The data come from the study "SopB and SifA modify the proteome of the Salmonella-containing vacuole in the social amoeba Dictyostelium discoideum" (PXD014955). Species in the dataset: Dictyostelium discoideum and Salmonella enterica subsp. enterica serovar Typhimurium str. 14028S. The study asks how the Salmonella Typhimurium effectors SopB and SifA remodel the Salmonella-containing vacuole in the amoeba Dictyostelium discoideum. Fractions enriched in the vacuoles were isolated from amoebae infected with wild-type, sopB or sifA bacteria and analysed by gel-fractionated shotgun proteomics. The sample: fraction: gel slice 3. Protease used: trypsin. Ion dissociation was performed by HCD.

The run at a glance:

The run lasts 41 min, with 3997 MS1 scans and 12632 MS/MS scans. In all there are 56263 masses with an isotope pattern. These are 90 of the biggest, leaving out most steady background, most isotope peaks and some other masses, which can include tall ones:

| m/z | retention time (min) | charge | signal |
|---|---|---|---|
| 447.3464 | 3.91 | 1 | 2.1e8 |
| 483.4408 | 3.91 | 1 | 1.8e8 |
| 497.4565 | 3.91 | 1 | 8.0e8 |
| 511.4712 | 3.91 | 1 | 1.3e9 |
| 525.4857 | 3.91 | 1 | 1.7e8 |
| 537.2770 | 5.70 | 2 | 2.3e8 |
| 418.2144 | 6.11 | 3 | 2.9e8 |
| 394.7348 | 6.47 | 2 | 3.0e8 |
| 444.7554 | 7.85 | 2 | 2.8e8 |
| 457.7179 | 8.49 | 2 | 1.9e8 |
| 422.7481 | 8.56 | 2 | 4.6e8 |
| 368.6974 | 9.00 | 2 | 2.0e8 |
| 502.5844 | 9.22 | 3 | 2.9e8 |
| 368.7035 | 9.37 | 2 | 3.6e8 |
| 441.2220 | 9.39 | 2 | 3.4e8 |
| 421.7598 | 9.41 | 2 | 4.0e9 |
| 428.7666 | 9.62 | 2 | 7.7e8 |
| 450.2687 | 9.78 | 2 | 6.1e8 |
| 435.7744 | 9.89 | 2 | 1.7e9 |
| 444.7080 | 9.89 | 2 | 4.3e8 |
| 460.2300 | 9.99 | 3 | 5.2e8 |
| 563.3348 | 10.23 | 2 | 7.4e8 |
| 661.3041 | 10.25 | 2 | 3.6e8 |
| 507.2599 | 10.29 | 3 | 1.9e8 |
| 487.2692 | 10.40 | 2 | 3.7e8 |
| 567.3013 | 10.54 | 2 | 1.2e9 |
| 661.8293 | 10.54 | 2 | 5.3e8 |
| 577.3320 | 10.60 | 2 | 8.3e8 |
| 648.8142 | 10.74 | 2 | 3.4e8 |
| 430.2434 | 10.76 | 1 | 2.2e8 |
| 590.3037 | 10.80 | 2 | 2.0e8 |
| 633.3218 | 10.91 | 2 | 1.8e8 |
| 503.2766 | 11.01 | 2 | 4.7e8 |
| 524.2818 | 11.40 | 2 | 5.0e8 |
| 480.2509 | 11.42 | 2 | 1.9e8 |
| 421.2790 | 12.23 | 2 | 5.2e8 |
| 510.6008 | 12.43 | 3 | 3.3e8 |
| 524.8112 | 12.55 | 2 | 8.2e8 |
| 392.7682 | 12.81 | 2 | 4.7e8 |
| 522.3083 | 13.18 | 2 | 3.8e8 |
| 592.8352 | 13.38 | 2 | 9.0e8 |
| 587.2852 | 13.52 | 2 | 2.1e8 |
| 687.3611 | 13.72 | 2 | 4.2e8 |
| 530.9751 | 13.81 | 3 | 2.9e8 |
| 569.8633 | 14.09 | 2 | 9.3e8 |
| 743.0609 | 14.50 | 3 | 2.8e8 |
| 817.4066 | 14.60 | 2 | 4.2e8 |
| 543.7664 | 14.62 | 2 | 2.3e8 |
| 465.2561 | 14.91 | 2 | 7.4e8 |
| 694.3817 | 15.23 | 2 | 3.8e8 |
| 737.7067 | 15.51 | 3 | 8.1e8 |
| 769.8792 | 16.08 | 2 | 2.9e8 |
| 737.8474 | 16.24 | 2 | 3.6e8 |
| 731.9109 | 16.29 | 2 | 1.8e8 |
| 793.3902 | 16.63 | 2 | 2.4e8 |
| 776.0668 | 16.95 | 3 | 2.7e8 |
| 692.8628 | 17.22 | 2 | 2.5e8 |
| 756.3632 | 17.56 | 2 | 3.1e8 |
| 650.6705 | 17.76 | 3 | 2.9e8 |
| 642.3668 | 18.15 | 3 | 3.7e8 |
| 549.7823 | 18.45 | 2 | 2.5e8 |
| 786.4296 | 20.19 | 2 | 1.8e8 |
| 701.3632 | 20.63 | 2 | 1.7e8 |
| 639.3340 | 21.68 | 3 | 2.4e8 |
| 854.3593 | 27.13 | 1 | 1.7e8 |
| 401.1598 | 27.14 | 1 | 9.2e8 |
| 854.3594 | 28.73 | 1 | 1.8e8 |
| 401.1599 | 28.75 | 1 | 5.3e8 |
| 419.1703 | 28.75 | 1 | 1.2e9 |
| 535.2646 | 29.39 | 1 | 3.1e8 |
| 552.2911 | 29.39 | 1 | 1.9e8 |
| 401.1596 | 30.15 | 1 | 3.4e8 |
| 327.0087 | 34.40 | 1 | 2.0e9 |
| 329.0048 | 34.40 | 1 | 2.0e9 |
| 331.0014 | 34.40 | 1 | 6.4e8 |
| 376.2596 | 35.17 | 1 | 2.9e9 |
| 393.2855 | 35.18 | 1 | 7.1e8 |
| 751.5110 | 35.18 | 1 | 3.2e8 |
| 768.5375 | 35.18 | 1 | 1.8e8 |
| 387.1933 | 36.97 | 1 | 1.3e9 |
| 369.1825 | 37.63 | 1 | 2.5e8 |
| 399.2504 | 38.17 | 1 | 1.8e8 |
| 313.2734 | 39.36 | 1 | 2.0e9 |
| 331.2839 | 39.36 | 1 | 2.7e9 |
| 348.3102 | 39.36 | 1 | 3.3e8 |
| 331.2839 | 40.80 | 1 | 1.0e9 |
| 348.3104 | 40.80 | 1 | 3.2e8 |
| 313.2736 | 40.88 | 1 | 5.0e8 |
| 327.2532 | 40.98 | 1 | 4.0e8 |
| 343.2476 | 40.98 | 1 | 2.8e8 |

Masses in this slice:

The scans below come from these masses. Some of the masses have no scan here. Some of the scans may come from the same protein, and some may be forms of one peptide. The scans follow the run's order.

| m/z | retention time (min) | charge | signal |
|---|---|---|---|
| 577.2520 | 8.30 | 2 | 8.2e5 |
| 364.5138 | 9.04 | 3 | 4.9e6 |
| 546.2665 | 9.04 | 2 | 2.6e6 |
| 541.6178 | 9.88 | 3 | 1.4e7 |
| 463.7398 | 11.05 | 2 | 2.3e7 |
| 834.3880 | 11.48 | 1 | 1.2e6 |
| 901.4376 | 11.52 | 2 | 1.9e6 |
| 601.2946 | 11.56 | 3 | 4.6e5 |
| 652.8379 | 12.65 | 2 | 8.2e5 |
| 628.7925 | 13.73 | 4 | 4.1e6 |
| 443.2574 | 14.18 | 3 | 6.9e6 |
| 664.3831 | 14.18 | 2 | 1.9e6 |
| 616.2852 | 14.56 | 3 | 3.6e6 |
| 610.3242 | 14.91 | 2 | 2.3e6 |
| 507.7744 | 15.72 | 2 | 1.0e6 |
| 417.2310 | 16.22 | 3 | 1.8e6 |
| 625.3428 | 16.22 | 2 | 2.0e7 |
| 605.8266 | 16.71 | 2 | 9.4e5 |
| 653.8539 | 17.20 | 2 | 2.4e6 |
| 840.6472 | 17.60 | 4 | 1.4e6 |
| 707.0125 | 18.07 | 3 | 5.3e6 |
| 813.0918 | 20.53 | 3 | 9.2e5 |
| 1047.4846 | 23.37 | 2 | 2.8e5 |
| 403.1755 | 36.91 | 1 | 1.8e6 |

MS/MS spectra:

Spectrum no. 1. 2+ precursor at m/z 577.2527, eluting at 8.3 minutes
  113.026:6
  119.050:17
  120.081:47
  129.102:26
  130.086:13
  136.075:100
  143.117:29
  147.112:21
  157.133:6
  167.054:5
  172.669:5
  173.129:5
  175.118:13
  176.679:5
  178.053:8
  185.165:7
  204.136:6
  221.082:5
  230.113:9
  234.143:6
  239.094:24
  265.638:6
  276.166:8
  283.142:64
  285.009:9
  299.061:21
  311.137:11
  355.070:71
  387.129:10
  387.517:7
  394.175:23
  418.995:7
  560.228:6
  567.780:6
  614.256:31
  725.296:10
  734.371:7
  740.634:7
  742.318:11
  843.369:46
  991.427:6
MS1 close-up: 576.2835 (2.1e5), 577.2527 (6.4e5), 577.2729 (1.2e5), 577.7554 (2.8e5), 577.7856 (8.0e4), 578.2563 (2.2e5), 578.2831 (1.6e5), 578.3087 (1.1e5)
ID: YFTQGYC(cam)SK (99%)
From: Uncharacterized protein (DDB_G0289987, Q54GR0)
Identified fragments: imm(Y) at 136.075, a2 at 283.142, imm(F) at 120.081, y7 at 843.369, y5 at 614.256, y1-H2O at 129.102, y3 at 394.175, y1 at 147.112, y1-NH3 at 130.086, b2 at 311.137, y6 at 742.318, y6-NH3 at 725.296, internal TQ at 230.113, y2 at 234.143

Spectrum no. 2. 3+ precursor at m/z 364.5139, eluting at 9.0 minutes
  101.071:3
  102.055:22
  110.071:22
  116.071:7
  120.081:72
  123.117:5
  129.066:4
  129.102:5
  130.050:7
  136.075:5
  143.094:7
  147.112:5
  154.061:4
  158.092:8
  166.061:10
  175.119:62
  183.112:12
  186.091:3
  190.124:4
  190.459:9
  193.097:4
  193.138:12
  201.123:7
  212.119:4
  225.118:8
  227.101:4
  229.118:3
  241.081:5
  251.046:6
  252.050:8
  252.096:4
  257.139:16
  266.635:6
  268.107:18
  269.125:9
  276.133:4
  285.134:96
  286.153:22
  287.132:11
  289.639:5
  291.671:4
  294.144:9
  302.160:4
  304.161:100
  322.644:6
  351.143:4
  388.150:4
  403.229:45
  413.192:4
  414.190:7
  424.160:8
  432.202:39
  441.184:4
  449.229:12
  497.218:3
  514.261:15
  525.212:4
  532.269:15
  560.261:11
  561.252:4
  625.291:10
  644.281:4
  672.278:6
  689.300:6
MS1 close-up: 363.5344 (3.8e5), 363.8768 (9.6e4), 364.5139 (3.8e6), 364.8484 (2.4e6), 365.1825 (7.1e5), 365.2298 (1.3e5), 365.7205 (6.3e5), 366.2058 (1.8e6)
ID: FHFQEVER (99%)
From: Vacuolar proton translocating ATPase 100 kDa subunit (vatM, Q54E04)
Identified fragments: y2 at 304.161, b2 at 285.134, imm(F) at 120.081, y1 at 175.119, y3 at 403.229, b3 at 432.202, imm(E) at 102.055, imm(H) at 110.071, y2-H2O at 286.153, a2 at 257.139, y4-H2O at 514.261, y4 at 532.269, b4 at 560.261, y2-NH3 at 287.132, y1-NH3 at 158.092, internal EV-CO at 201.123, b3-H2O at 414.190, b5 at 689.300, b5-NH3 at 672.278, internal HFQ at 413.192, internal FQ at 276.133, imm(Q) at 101.071, internal EV at 229.118

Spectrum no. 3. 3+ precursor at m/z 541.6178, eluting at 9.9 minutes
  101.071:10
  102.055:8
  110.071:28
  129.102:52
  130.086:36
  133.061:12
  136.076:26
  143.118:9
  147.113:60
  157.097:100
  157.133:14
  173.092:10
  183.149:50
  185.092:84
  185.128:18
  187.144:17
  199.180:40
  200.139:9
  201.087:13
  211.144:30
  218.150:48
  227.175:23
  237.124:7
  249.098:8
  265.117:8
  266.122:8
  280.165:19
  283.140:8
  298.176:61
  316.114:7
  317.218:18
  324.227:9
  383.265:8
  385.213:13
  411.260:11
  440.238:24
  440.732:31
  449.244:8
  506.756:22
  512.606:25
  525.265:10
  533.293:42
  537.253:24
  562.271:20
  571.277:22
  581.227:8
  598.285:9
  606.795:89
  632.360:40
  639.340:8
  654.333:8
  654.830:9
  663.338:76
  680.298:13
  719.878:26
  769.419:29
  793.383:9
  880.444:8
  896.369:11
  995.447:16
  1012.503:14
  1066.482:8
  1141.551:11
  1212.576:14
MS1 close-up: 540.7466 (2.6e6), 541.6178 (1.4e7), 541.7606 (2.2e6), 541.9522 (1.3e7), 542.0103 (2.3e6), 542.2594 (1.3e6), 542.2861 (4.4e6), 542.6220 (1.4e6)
ID: SPLLAEDQHVSEVAK (99%)
From: Vacuolar proton translocating ATPase 100 kDa subunit (vatM, Q54E04)
Identified fragments: a2 at 157.097, y11 2+ at 606.795, b2 at 185.092, y12 2+ at 663.338, b3 at 298.176, y1 at 147.113, y1-H2O at 129.102, internal PL-CO at 183.149, y2 at 218.150, y5 at 533.293, internal LL-CO at 199.180, y6 at 632.360, y1-NH3 at 130.086, y8-NH3 2+ at 440.732, internal PL at 211.144, y7 at 769.419, imm(H) at 110.071, y13 2+ at 719.878, y14 3+ at 512.606, y8-H2O 2+ at 440.238, internal LL at 227.175, y10 2+ at 571.277, y9 2+ at 506.756, y10-H2O 2+ at 562.271, b3-H2O at 280.165, y3 at 317.218, internal LA at 185.128, y9 at 1012.503, y11 at 1212.576, internal LA-CO at 157.133, y7 2+ at 385.213, internal AE at 201.087, y10 at 1141.551, b4 at 411.260, internal AE-CO at 173.092, imm(Q) at 101.071, y2-H2O at 200.139, internal PLL at 324.227, y11-NH3 2+ at 598.285, y12-NH3 2+ at 654.830, a4 at 383.265, imm(E) at 102.055, y12-H2O 2+ at 654.333, y8 2+ at 449.244, internal QH at 266.122, y8-NH3 at 880.444, internal AED at 316.114

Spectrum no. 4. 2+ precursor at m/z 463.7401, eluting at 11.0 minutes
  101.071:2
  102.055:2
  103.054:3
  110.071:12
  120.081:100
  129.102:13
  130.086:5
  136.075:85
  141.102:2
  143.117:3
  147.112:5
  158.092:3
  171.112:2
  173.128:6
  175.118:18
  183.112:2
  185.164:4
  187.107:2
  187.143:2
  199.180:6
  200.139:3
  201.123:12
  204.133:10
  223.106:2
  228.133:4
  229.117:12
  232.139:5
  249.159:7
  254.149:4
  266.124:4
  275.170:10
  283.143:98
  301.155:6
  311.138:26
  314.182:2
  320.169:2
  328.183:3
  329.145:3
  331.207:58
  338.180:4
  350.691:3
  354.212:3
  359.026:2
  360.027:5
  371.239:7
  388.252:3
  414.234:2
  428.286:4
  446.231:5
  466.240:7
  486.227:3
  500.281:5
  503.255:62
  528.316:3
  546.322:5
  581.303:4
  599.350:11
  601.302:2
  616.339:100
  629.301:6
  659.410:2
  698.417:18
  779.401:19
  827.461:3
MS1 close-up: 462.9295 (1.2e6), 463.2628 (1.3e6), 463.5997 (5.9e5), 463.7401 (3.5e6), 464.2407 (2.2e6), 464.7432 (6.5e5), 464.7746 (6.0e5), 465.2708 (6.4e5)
ID: FYIGDGVR (99%)
From: Vacuolar proton translocating ATPase 100 kDa subunit (vatM, Q54E04)
Identified fragments: y6 at 616.339, imm(F) at 120.081, a2 at 283.143, imm(Y) at 136.075, y5 at 503.255, y3 at 331.207, b2 at 311.138, y7 at 779.401, y1 at 175.118, y4 at 446.231, y1-NH3 at 158.092, internal IG-CO at 143.117, internal GDGV at 329.145, y5-NH3 at 486.227, internal IG at 171.112, y3-NH3 at 314.182

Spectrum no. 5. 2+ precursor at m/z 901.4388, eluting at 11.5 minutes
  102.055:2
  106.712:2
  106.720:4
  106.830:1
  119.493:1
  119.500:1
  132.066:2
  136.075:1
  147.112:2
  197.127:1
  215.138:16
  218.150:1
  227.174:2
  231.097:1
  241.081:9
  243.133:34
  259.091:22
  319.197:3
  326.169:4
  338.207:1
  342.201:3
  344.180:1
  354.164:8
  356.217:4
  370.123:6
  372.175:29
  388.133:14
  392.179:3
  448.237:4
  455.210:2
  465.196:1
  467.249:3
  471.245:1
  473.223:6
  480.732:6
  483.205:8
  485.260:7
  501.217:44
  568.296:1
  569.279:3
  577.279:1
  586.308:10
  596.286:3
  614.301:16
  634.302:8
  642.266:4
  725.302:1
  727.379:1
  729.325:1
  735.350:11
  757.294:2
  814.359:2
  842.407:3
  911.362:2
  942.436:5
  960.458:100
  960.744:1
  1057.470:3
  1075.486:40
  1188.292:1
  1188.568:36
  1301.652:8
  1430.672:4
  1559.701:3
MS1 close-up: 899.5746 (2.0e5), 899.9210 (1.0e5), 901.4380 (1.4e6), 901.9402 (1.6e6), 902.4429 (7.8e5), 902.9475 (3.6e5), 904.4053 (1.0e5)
ID: IEEEIIDPQTGEETAK (99%)
From: Vacuolar proton translocating ATPase 100 kDa subunit (vatM, Q54E04)
Identified fragments: y9 at 960.458, b4 at 501.217, y10 at 1075.486, y11 at 1188.568, b2 at 243.133, b3 at 372.175, internal EE at 259.091, b5 at 614.301, a2 at 215.138, internal EEE at 388.133, y7 at 735.350, a5 at 586.308, internal EE-H2O at 241.081, y12 at 1301.652, b4-H2O at 483.205, y6 at 634.302, b3-H2O at 354.164, internal EEII at 485.260, internal EEE-H2O at 370.123, y9 2+ at 480.732, a4 at 473.223, y4 at 448.237, internal PQTGEE at 642.266, internal EII at 356.217, internal IDP at 326.169, y3 at 319.197, b5-H2O at 596.286, internal IID at 342.201, b7 at 842.407, y10-H2O at 1057.470, internal II at 227.174, y1 at 147.112, imm(E) at 102.055, y5 at 577.279, b6 at 727.379, internal EII-H2O at 338.207, y2 at 218.150, a3 at 344.180, internal ET at 231.097, internal EIID at 471.245

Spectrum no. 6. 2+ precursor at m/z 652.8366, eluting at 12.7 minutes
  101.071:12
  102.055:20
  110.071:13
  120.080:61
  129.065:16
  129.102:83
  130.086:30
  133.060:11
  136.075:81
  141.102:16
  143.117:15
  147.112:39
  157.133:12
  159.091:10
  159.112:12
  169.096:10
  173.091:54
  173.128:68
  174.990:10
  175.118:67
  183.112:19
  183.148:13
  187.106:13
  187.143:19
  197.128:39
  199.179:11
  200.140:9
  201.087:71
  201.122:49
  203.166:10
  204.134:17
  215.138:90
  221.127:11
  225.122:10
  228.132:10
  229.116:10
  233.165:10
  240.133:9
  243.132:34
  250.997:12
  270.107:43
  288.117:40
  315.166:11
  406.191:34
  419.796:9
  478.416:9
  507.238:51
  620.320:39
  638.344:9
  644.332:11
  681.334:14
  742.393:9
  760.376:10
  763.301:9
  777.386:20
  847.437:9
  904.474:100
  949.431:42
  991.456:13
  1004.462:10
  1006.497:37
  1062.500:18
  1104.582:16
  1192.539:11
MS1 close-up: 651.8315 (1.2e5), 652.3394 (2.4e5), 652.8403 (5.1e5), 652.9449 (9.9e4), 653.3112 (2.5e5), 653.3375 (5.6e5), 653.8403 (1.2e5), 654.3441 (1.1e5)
ID: AESIGNLITSDGK (99%)
From: Coatomer subunit alpha (copa, Q55FR9)
Identified fragments: y9 at 904.474, y1-H2O at 129.102, b2 at 201.087, a2 at 173.091, y5 at 507.238, b3-H2O at 270.107, b3 at 288.117, y1 at 147.112, y6 at 620.320, y4 at 406.191, y1-NH3 at 130.086, imm(E) at 102.055, y2 at 204.134, y11 at 1104.582, y2-NH3 at 187.106, y8 at 847.437

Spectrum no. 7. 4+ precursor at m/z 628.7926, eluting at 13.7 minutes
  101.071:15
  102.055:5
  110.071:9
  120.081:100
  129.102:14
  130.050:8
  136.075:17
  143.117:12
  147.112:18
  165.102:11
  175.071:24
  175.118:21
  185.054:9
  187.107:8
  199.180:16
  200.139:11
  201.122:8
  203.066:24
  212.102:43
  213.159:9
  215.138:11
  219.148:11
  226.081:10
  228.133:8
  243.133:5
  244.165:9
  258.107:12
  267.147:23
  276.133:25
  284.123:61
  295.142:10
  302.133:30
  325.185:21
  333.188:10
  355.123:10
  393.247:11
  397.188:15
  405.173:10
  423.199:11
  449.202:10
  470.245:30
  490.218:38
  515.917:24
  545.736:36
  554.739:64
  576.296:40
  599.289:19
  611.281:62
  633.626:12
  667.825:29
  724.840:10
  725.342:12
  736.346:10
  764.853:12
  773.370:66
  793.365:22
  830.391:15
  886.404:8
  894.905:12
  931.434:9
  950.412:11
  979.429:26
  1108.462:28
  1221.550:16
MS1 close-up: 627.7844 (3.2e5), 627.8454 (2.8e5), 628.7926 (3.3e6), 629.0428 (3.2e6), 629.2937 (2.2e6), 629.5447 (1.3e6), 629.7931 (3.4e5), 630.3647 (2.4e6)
ID: DSVFFQENPNLIEGEGHEHSAR (99%)
From: Vacuolar proton translocating ATPase 100 kDa subunit (vatM, Q54E04)
Identified fragments: imm(F) at 120.081, y14 2+ at 773.370, y10 2+ at 554.739, y11 2+ at 611.281, b3-H2O at 284.123, internal NP at 212.102, y9 2+ at 490.218, y10-H2O 2+ at 545.736, b3 at 302.133, y4 at 470.245, y12 2+ at 667.825, y10 at 1108.462, y9 at 979.429, internal FQ at 276.133, y14 3+ at 515.917, b2 at 203.066, a2 at 175.071, internal FF-CO at 267.147, y7 at 793.365, y1 at 175.118, internal PNL at 325.185, y5 at 599.289, y11 at 1221.550, imm(Q) at 101.071, y7 2+ at 397.188, y15 2+ at 830.391, y13 2+ 13C at 725.342, y16 2+ at 894.905, internal QE at 258.107, y14-NH3 2+ at 764.853, internal FFQ at 423.199, internal NL-CO at 200.139, internal IE-CO at 215.138, y6 at 736.346, internal FQE at 405.173, internal FF at 295.142, y13 2+ at 724.840, y3 at 333.188, b4 at 449.202, b2-H2O at 185.054, imm(H) at 110.071, internal NL at 228.133, y16-NH3 2+ at 886.404, internal SV at 187.107, internal IE at 243.133, imm(E) at 102.055

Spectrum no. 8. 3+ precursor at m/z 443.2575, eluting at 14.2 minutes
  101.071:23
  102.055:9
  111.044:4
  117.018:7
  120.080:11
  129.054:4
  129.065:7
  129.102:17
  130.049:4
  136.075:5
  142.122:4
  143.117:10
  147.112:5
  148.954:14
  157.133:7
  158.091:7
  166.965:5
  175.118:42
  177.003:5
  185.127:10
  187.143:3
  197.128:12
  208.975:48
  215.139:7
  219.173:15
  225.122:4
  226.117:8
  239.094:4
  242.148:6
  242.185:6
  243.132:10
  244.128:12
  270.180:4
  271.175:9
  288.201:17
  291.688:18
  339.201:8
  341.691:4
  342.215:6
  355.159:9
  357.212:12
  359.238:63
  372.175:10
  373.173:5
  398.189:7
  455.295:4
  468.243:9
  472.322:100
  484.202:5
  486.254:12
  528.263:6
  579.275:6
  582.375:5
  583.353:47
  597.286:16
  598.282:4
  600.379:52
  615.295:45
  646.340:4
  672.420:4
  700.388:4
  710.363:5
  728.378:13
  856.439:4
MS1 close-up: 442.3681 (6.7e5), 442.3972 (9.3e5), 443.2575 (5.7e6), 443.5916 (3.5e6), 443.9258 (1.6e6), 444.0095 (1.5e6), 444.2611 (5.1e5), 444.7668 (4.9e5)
ID: DKIEEIQLALR (99%)
From: Vacuolar proton translocating ATPase 100 kDa subunit (vatM, Q54E04)
Identified fragments: y4 at 472.322, y3 at 359.238, y5 at 600.379, y5-NH3 at 583.353, b5 at 615.295, y1 at 175.118, imm(Q) at 101.071, y2 at 288.201, b5-H2O at 597.286, b6 at 728.378, b3 at 357.212, b2 at 244.128, b4 at 486.254, internal IEE at 372.175, internal IE at 243.132, internal LA at 185.127, y2-NH3 at 271.175, b4-H2O at 468.243, imm(E) at 102.055, b2-H2O at 226.117, b3-H2O at 339.201, internal LA-CO at 157.133, y1-NH3 at 158.091, internal IE-CO at 215.139, internal IQ at 242.148, y3-NH3 at 342.215, internal KI at 242.185, b6-H2O at 710.363, a6 at 700.388, b7 at 856.439, y4-NH3 at 455.295, internal IE-H2O at 225.122

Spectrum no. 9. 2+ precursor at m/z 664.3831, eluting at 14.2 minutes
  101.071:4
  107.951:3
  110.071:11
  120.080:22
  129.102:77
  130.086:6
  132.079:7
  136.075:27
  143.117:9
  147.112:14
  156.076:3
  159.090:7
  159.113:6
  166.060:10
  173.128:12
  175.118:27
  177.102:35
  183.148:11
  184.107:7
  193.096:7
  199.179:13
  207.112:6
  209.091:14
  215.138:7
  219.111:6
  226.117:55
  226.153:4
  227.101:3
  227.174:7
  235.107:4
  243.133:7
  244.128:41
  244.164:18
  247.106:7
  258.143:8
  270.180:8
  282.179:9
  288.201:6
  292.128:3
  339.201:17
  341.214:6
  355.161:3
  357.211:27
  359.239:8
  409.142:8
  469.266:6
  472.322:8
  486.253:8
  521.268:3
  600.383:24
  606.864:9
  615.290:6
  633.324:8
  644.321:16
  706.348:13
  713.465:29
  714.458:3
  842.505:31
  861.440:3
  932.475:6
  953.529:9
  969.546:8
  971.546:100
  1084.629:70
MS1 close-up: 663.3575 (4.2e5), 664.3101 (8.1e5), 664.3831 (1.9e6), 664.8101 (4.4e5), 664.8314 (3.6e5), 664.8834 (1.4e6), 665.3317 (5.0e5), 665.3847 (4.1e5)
Same neutral mass as scan 8, in a different charge state and at about the same time. Shared peaks include that scan's b3, b4, b5, y1, y2, y3, y4 and y5.
ID: DKIEEIQLALR (99%)
From: Vacuolar proton translocating ATPase 100 kDa subunit (vatM, Q54E04)
Identified fragments: y8 at 971.546, y9 at 1084.629, b2-H2O at 226.117, b2 at 244.128, y7 at 842.505, y6 at 713.465, y1 at 175.118, b3 at 357.211, y5 at 600.383, b3-H2O at 339.201, y10 2+ at 606.864, y8-H2O at 953.529, b4 at 486.253, y4 at 472.322, y3 at 359.239, internal IE at 243.133, internal IE-CO at 215.138, y2 at 288.201, b5 at 615.290, imm(Q) at 101.071, b2-NH3 at 227.101

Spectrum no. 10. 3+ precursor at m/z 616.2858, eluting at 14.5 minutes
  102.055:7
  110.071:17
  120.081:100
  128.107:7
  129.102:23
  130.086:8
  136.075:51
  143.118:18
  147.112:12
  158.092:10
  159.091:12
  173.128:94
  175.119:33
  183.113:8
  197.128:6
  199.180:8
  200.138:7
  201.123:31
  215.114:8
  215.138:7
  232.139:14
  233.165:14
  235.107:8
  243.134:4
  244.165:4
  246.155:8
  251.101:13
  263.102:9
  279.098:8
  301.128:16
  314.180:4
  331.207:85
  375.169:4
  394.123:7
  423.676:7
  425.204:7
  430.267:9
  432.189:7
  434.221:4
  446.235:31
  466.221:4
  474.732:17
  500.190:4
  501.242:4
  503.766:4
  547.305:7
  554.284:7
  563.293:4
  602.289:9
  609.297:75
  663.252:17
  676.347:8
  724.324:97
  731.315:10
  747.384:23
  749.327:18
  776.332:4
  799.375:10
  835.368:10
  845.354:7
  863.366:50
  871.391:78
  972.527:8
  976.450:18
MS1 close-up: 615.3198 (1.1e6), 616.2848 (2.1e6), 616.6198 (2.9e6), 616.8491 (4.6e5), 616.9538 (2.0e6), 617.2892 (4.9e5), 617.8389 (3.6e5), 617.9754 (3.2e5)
ID: SIYHTM(ox)NLFDYDVGR (99%)
From: Vacuolar proton translocating ATPase 100 kDa subunit (vatM, Q54E04)
Identified fragments: imm(F) at 120.081, y6 at 724.324, a2 at 173.128, y3 at 331.207, y7 at 871.391, y5 at 609.297, imm(Y) at 136.075, b7 at 863.366, y1 at 175.119, y4 at 446.235, b2 at 201.123, b6 at 749.327, b8 at 976.450, imm(H) at 110.071, internal YH at 301.128, y2 at 232.139, internal DY-CO at 251.101, b6-H2O at 731.315, y1-NH3 at 158.092, b7-CH4SO at 799.375, a7 at 835.368, internal FD at 263.102, b5 at 602.289, b2-H2O at 183.113, y2-NH3 at 215.114, internal FD-CO at 235.107, internal DY at 279.098, b7-H2O at 845.354, b7 2+ at 432.189, b7-NH3 2+ at 423.676, internal DYD at 394.123, b6 2+ at 375.169, b4 at 501.242, y3-NH3 at 314.180, internal HTM(ox)N at 500.190

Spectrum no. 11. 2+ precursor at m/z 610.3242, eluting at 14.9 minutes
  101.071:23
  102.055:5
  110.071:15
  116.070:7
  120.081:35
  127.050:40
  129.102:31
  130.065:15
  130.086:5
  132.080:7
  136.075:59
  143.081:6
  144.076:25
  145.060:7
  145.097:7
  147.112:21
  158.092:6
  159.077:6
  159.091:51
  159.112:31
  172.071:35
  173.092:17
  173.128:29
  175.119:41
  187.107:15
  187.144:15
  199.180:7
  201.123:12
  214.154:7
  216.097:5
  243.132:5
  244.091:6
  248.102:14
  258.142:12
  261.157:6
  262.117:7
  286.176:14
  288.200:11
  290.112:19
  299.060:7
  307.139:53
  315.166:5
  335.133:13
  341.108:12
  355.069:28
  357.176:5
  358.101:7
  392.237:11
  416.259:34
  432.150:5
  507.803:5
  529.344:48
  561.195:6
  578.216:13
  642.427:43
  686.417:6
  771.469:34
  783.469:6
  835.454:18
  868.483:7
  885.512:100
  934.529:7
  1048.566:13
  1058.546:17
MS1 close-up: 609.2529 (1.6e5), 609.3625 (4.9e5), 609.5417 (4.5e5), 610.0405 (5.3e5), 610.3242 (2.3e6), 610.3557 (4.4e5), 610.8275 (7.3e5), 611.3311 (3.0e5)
ID: (cam)-NYNELIQLR (85%)
From: Vacuolar proton translocating ATPase 100 kDa subunit (vatM, Q54E04)
Identified fragments: y7 at 885.512, imm(Y) at 136.075, a2 at 307.139, y4 at 529.344, y5 at 642.427, y1 at 175.119, b1 at 172.071, y6 at 771.469, y3 at 416.259, a1 at 144.076, imm(Q) at 101.071, b4 at 578.216, y8 at 1048.566, b2 at 335.133, y2 at 288.200, y7-NH3 at 868.483, internal NE at 244.091, b4-NH3 at 561.195, y1-NH3 at 158.092, internal NE-CO at 216.097, internal NEL at 357.176, internal EL at 243.132, imm(E) at 102.055, b3-NH3 at 432.150

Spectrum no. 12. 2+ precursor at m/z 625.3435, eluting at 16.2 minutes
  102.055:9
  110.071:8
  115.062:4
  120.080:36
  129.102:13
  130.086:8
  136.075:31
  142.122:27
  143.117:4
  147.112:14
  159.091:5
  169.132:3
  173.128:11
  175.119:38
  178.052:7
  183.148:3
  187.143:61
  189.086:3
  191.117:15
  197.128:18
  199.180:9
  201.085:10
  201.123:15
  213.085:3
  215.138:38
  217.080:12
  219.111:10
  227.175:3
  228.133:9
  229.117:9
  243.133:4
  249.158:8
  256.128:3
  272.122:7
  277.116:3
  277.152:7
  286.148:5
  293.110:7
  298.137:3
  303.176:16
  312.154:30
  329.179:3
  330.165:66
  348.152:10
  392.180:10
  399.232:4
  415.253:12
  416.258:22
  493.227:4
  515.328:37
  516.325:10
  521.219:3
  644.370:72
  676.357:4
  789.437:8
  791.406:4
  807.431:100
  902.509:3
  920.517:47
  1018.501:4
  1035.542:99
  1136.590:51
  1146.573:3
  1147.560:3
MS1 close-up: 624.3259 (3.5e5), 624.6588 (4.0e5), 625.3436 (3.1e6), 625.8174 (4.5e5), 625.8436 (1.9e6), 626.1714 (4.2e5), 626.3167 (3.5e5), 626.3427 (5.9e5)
ID: ITDLYEVLQR (99%)
From: Vacuolar proton translocating ATPase 100 kDa subunit (vatM, Q54E04)
Identified fragments: y6 at 807.431, y8 at 1035.542, y5 at 644.370, b3 at 330.165, a2 at 187.143, y9 at 1136.590, y7 at 920.517, y1 at 175.119, b2 at 215.138, y4 at 515.328, imm(Y) at 136.075, b3-H2O at 312.154, y3 at 416.258, b2-H2O at 197.128, y2 at 303.176, internal DL-CO at 201.123, internal TD at 217.080, internal DLY at 392.180, internal DL at 229.117, imm(E) at 102.055, internal LY-CO at 249.158, internal YE at 293.110, internal LY at 277.152, y2-NH3 at 286.148, internal TDLY at 493.227, y3-NH3 at 399.232, internal TD-CO at 189.086, y7-H2O at 902.509, internal DLYE at 521.219

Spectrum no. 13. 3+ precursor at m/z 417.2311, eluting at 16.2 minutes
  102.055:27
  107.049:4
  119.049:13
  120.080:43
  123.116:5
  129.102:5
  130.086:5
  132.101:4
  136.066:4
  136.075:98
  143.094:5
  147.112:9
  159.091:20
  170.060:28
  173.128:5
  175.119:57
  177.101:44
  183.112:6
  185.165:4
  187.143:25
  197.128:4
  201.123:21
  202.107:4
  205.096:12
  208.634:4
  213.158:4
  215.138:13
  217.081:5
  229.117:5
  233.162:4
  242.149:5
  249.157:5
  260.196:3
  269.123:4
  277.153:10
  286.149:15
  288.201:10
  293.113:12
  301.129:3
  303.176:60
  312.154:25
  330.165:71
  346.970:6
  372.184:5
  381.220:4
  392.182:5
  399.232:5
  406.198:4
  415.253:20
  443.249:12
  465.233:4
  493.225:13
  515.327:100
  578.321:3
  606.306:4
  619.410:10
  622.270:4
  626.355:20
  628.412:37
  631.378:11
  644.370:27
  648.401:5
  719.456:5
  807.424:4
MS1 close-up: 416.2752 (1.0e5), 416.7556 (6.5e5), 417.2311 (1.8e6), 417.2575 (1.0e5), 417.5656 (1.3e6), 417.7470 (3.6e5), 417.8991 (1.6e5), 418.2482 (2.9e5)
Same neutral mass as scan 12, at another charge and at about the same time. Recurring here: that scan's b2, b3, y1, y2, y4, y5 and y6.
ID: ITDLYEVLQR (99%)
From: Vacuolar proton translocating ATPase 100 kDa subunit (vatM, Q54E04)
Identified fragments: y4 at 515.327, imm(Y) at 136.075, b3 at 330.165, y2 at 303.176, y1 at 175.119, y5 at 644.370, imm(E) at 102.055, a2 at 187.143, b3-H2O at 312.154, internal DL-CO at 201.123, a4 at 415.253, y5-H2O at 626.355, y2-NH3 at 286.149, b2 at 215.138, internal TDLY at 493.225, internal YE at 293.113, b4 at 443.249, internal LY at 277.153, internal LY-CO at 249.157, internal LQ at 242.149, internal DLY at 392.182, internal DL at 229.117, y3-NH3 at 399.232, internal TD at 217.081, internal VL-CO at 185.165, internal LYE at 406.198, internal VL at 213.158, b5 at 606.306, y3 2+ at 208.634, y6 at 807.424, b2-H2O at 197.128

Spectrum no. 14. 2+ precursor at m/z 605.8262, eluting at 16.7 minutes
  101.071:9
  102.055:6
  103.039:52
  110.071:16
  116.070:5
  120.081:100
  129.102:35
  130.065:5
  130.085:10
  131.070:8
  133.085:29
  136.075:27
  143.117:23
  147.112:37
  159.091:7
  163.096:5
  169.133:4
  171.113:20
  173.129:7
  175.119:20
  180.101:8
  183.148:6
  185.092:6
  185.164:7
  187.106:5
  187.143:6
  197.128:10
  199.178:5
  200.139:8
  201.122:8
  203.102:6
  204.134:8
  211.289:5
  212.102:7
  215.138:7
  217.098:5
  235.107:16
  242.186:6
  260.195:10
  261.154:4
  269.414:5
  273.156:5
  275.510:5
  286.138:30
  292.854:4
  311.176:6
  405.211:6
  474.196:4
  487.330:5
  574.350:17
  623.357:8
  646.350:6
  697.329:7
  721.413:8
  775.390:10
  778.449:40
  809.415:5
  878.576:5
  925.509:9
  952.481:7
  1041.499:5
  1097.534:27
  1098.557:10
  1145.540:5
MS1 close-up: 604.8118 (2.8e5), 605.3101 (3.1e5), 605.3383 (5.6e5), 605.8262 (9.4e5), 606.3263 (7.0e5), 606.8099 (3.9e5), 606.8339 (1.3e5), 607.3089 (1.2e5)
ID: IGDFGFSQVIK (99%)
From: Dual specificity protein kinase shkE (shkE, Q54G43)
Identified fragments: imm(F) at 120.081, y7 at 778.449, y1 at 147.112, y1-H2O at 129.102, b3 at 286.138, a2 at 143.117, b2 at 171.113, y5 at 574.350, y1-NH3 at 130.085, y2 at 260.195, y8 at 925.509, imm(Q) at 101.071, y6 at 721.413, y2-H2O at 242.186, y4 at 487.330

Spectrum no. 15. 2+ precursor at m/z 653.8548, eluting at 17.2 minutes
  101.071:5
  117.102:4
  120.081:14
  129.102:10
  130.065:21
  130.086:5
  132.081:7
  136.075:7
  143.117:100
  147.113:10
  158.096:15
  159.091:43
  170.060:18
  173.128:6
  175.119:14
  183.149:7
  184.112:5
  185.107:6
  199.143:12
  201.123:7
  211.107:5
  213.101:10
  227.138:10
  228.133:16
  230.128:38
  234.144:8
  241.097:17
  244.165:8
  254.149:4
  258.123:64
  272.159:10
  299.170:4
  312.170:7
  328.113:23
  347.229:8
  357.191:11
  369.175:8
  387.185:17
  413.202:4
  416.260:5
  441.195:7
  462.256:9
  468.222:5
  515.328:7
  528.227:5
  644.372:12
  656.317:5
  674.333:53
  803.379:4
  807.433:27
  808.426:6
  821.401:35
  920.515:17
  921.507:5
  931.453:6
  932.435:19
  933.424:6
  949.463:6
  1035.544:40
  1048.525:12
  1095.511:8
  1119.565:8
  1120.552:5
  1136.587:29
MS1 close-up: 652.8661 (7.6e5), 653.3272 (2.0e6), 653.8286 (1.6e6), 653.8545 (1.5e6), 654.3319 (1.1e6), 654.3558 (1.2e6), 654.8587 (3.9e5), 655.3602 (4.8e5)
Against scan 12, this peptide measures about 57.02 Da heavier. Shared peaks include scan 12's y1, y3, y4, y5, y6, y7, y8 and y9. Moved by the same mass: scan 12's b2 to 272.159, b3 to 387.185.
ID: (cam)-ITDLYEVLQR (80%)
From: Vacuolar proton translocating ATPase 100 kDa subunit (vatM, Q54E04), if the peptide is right
Identified fragments: a1 at 143.117, y8 at 1035.544, y9 at 1136.587, y6 at 807.433, b3 at 387.185, y7 at 920.515, y1 at 175.119, y5 at 644.372, b2 at 272.159, a2 at 244.165, y9-NH3 at 1119.565, b3-H2O at 369.175, y4 at 515.328, imm(Y) at 136.075, imm(Q) at 101.071, y3 at 416.260, b2-H2O at 254.149

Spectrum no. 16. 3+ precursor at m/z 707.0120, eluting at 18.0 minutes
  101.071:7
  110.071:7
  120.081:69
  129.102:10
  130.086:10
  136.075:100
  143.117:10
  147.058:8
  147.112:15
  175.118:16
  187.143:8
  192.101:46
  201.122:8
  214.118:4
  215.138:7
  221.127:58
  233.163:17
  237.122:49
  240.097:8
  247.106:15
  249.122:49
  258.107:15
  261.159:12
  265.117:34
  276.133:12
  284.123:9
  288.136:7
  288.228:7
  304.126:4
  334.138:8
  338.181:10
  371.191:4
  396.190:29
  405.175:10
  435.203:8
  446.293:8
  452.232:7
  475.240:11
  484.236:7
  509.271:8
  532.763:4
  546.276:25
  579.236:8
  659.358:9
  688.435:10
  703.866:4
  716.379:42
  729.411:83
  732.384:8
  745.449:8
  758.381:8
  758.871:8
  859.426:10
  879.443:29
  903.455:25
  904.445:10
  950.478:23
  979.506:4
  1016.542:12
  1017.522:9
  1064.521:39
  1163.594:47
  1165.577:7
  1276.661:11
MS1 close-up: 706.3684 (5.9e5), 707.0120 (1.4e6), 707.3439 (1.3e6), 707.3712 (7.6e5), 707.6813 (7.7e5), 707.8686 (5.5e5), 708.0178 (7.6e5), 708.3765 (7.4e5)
ID: YTSSFQEIVNAYGIAHYR (99%)
From: Vacuolar proton translocating ATPase 100 kDa subunit (vatM, Q54E04)
Identified fragments: imm(Y) at 136.075, imm(F) at 120.081, a2 at 237.122, y10 at 1163.594, y6 at 716.379, y9 at 1064.521, b2 at 265.117, y7 at 879.443, y4 at 546.276, y8 at 950.478, y1 at 175.118, b2-H2O at 247.106, internal QE at 258.107, internal FQ at 276.133, y3 at 475.240, y11 at 1276.661, y2 at 338.181, internal FQE at 405.175, y5 at 659.358, y13-NH3 2+ at 758.871, b3-H2O at 334.138, internal QE-H2O at 240.097, y13-H2O 2+ at 758.381, imm(H) at 110.071, imm(Q) at 101.071, internal VN at 214.118, y9 2+ at 532.763, internal QEI at 371.191

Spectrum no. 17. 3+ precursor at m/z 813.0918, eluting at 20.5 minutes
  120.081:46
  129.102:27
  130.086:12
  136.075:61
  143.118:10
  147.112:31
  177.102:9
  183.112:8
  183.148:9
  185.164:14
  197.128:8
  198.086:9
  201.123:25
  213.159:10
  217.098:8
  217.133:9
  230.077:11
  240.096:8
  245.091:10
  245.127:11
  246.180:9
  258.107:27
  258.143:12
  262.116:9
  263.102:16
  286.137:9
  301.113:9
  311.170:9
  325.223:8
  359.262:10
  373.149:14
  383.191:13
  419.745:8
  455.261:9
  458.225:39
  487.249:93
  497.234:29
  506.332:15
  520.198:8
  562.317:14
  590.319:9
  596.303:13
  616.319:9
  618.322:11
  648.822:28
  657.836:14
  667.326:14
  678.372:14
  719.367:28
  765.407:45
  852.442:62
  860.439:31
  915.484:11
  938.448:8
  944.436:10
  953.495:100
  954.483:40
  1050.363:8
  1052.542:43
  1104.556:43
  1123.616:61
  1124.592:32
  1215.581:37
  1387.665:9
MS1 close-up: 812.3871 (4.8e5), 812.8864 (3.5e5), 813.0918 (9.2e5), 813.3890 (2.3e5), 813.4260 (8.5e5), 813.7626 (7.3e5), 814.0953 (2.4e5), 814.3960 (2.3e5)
ID: VGTISFNPVADNVAVTSSGDFLVK (98%)
From: Coronin-A (corA, P27133)
Identified fragments: y9 at 953.495, y8 at 852.442, imm(F) at 120.081, y7 at 765.407, y10 at 1052.542, b12 at 1215.581, y1 at 147.112, internal PVADN at 497.234, b7 at 719.367, a2 at 129.102, internal IS at 201.123, internal DF at 263.102, y4 at 506.332, y6 at 678.372, internal LV-CO at 185.164, internal PVAD at 383.191, internal PVADNV at 596.303, b3 at 258.143, y1-NH3 at 130.086, b9 at 915.484, internal DN at 230.077, internal LV at 213.159, y3 at 359.262, internal ADN at 301.113, internal FN at 262.116, y2 at 246.180, internal NPV at 311.170, internal VAD at 286.137, internal IS-H2O at 183.112, internal PV at 197.128

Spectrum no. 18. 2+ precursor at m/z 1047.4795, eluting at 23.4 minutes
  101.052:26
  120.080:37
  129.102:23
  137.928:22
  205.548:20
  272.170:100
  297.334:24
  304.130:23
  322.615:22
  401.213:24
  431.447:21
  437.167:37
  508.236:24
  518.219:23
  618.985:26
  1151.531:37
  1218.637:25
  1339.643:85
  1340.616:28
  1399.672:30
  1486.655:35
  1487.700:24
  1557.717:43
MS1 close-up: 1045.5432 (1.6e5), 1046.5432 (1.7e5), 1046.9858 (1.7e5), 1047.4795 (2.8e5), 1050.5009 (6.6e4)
ID: SSFDVAFSTVNQFFDEPR at M+1 (90%)
From: Uncharacterized protein (DDB_G0289987, Q54GR0)
Identified fragments: y2 at 272.170, y11 at 1339.643, y13 at 1557.717, imm(F) at 120.080, y9 at 1151.531, b4 at 437.167, y3 at 401.213, b3-H2O at 304.130, b5-H2O at 518.219

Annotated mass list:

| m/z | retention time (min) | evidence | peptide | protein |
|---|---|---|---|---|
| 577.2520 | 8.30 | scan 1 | YFTQGYC(cam)SK | Uncharacterized protein (Q54GR0) |
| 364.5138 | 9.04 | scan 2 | FHFQEVER | vatM |
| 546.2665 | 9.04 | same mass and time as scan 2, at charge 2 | FHFQEVER | vatM |
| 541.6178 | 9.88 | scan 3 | SPLLAEDQHVSEVAK | vatM |
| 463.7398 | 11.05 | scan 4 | FYIGDGVR | vatM |
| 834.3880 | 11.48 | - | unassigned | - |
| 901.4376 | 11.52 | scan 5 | IEEEIIDPQTGEETAK | vatM |
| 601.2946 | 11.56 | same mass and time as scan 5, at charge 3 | IEEEIIDPQTGEETAK | vatM |
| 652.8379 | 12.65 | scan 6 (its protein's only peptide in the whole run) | AESIGNLITSDGK | copa (rests on one peptide) |
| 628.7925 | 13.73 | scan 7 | DSVFFQENPNLIEGEGHEHSAR | vatM |
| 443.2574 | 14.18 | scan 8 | DKIEEIQLALR | vatM |
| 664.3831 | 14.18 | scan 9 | DKIEEIQLALR | vatM |
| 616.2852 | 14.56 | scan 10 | SIYHTM(ox)NLFDYDVGR | vatM |
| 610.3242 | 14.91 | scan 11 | (cam)-NYNELIQLR | vatM |
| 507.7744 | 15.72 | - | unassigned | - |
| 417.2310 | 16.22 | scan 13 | ITDLYEVLQR | vatM |
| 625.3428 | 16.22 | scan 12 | ITDLYEVLQR | vatM |
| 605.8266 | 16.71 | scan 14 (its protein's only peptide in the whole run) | IGDFGFSQVIK | shkE (rests on one peptide) |
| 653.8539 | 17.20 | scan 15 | (cam)-ITDLYEVLQR (uncertain) | vatM, if the peptide is right |
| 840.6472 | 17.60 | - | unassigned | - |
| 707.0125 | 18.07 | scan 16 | YTSSFQEIVNAYGIAHYR | vatM |
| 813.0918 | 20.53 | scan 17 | VGTISFNPVADNVAVTSSGDFLVK | corA |
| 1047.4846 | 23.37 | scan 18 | SSFDVAFSTVNQFFDEPR at M+1 | Uncharacterized protein (Q54GR0) |
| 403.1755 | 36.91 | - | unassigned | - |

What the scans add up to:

- Scans 1 and 18: 2 peptides of Uncharacterized protein (DDB_G0289987, Q54GR0). These scans cover residues 306-323 and 483-491 of its 1036 residues.
- Scans 2, 3, 4, 5, 7, 8, 9, 10, 11, 12, 13 and 16: 10 peptides of Vacuolar proton translocating ATPase 100 kDa subunit (vatM, Q54E04). These scans cover residues 127-135, 141-177, 216-231, 279-288, 316-330, 342-352, 384-401, 662-669 and 793-800 of its 815 residues. Scan 15 may belong here too.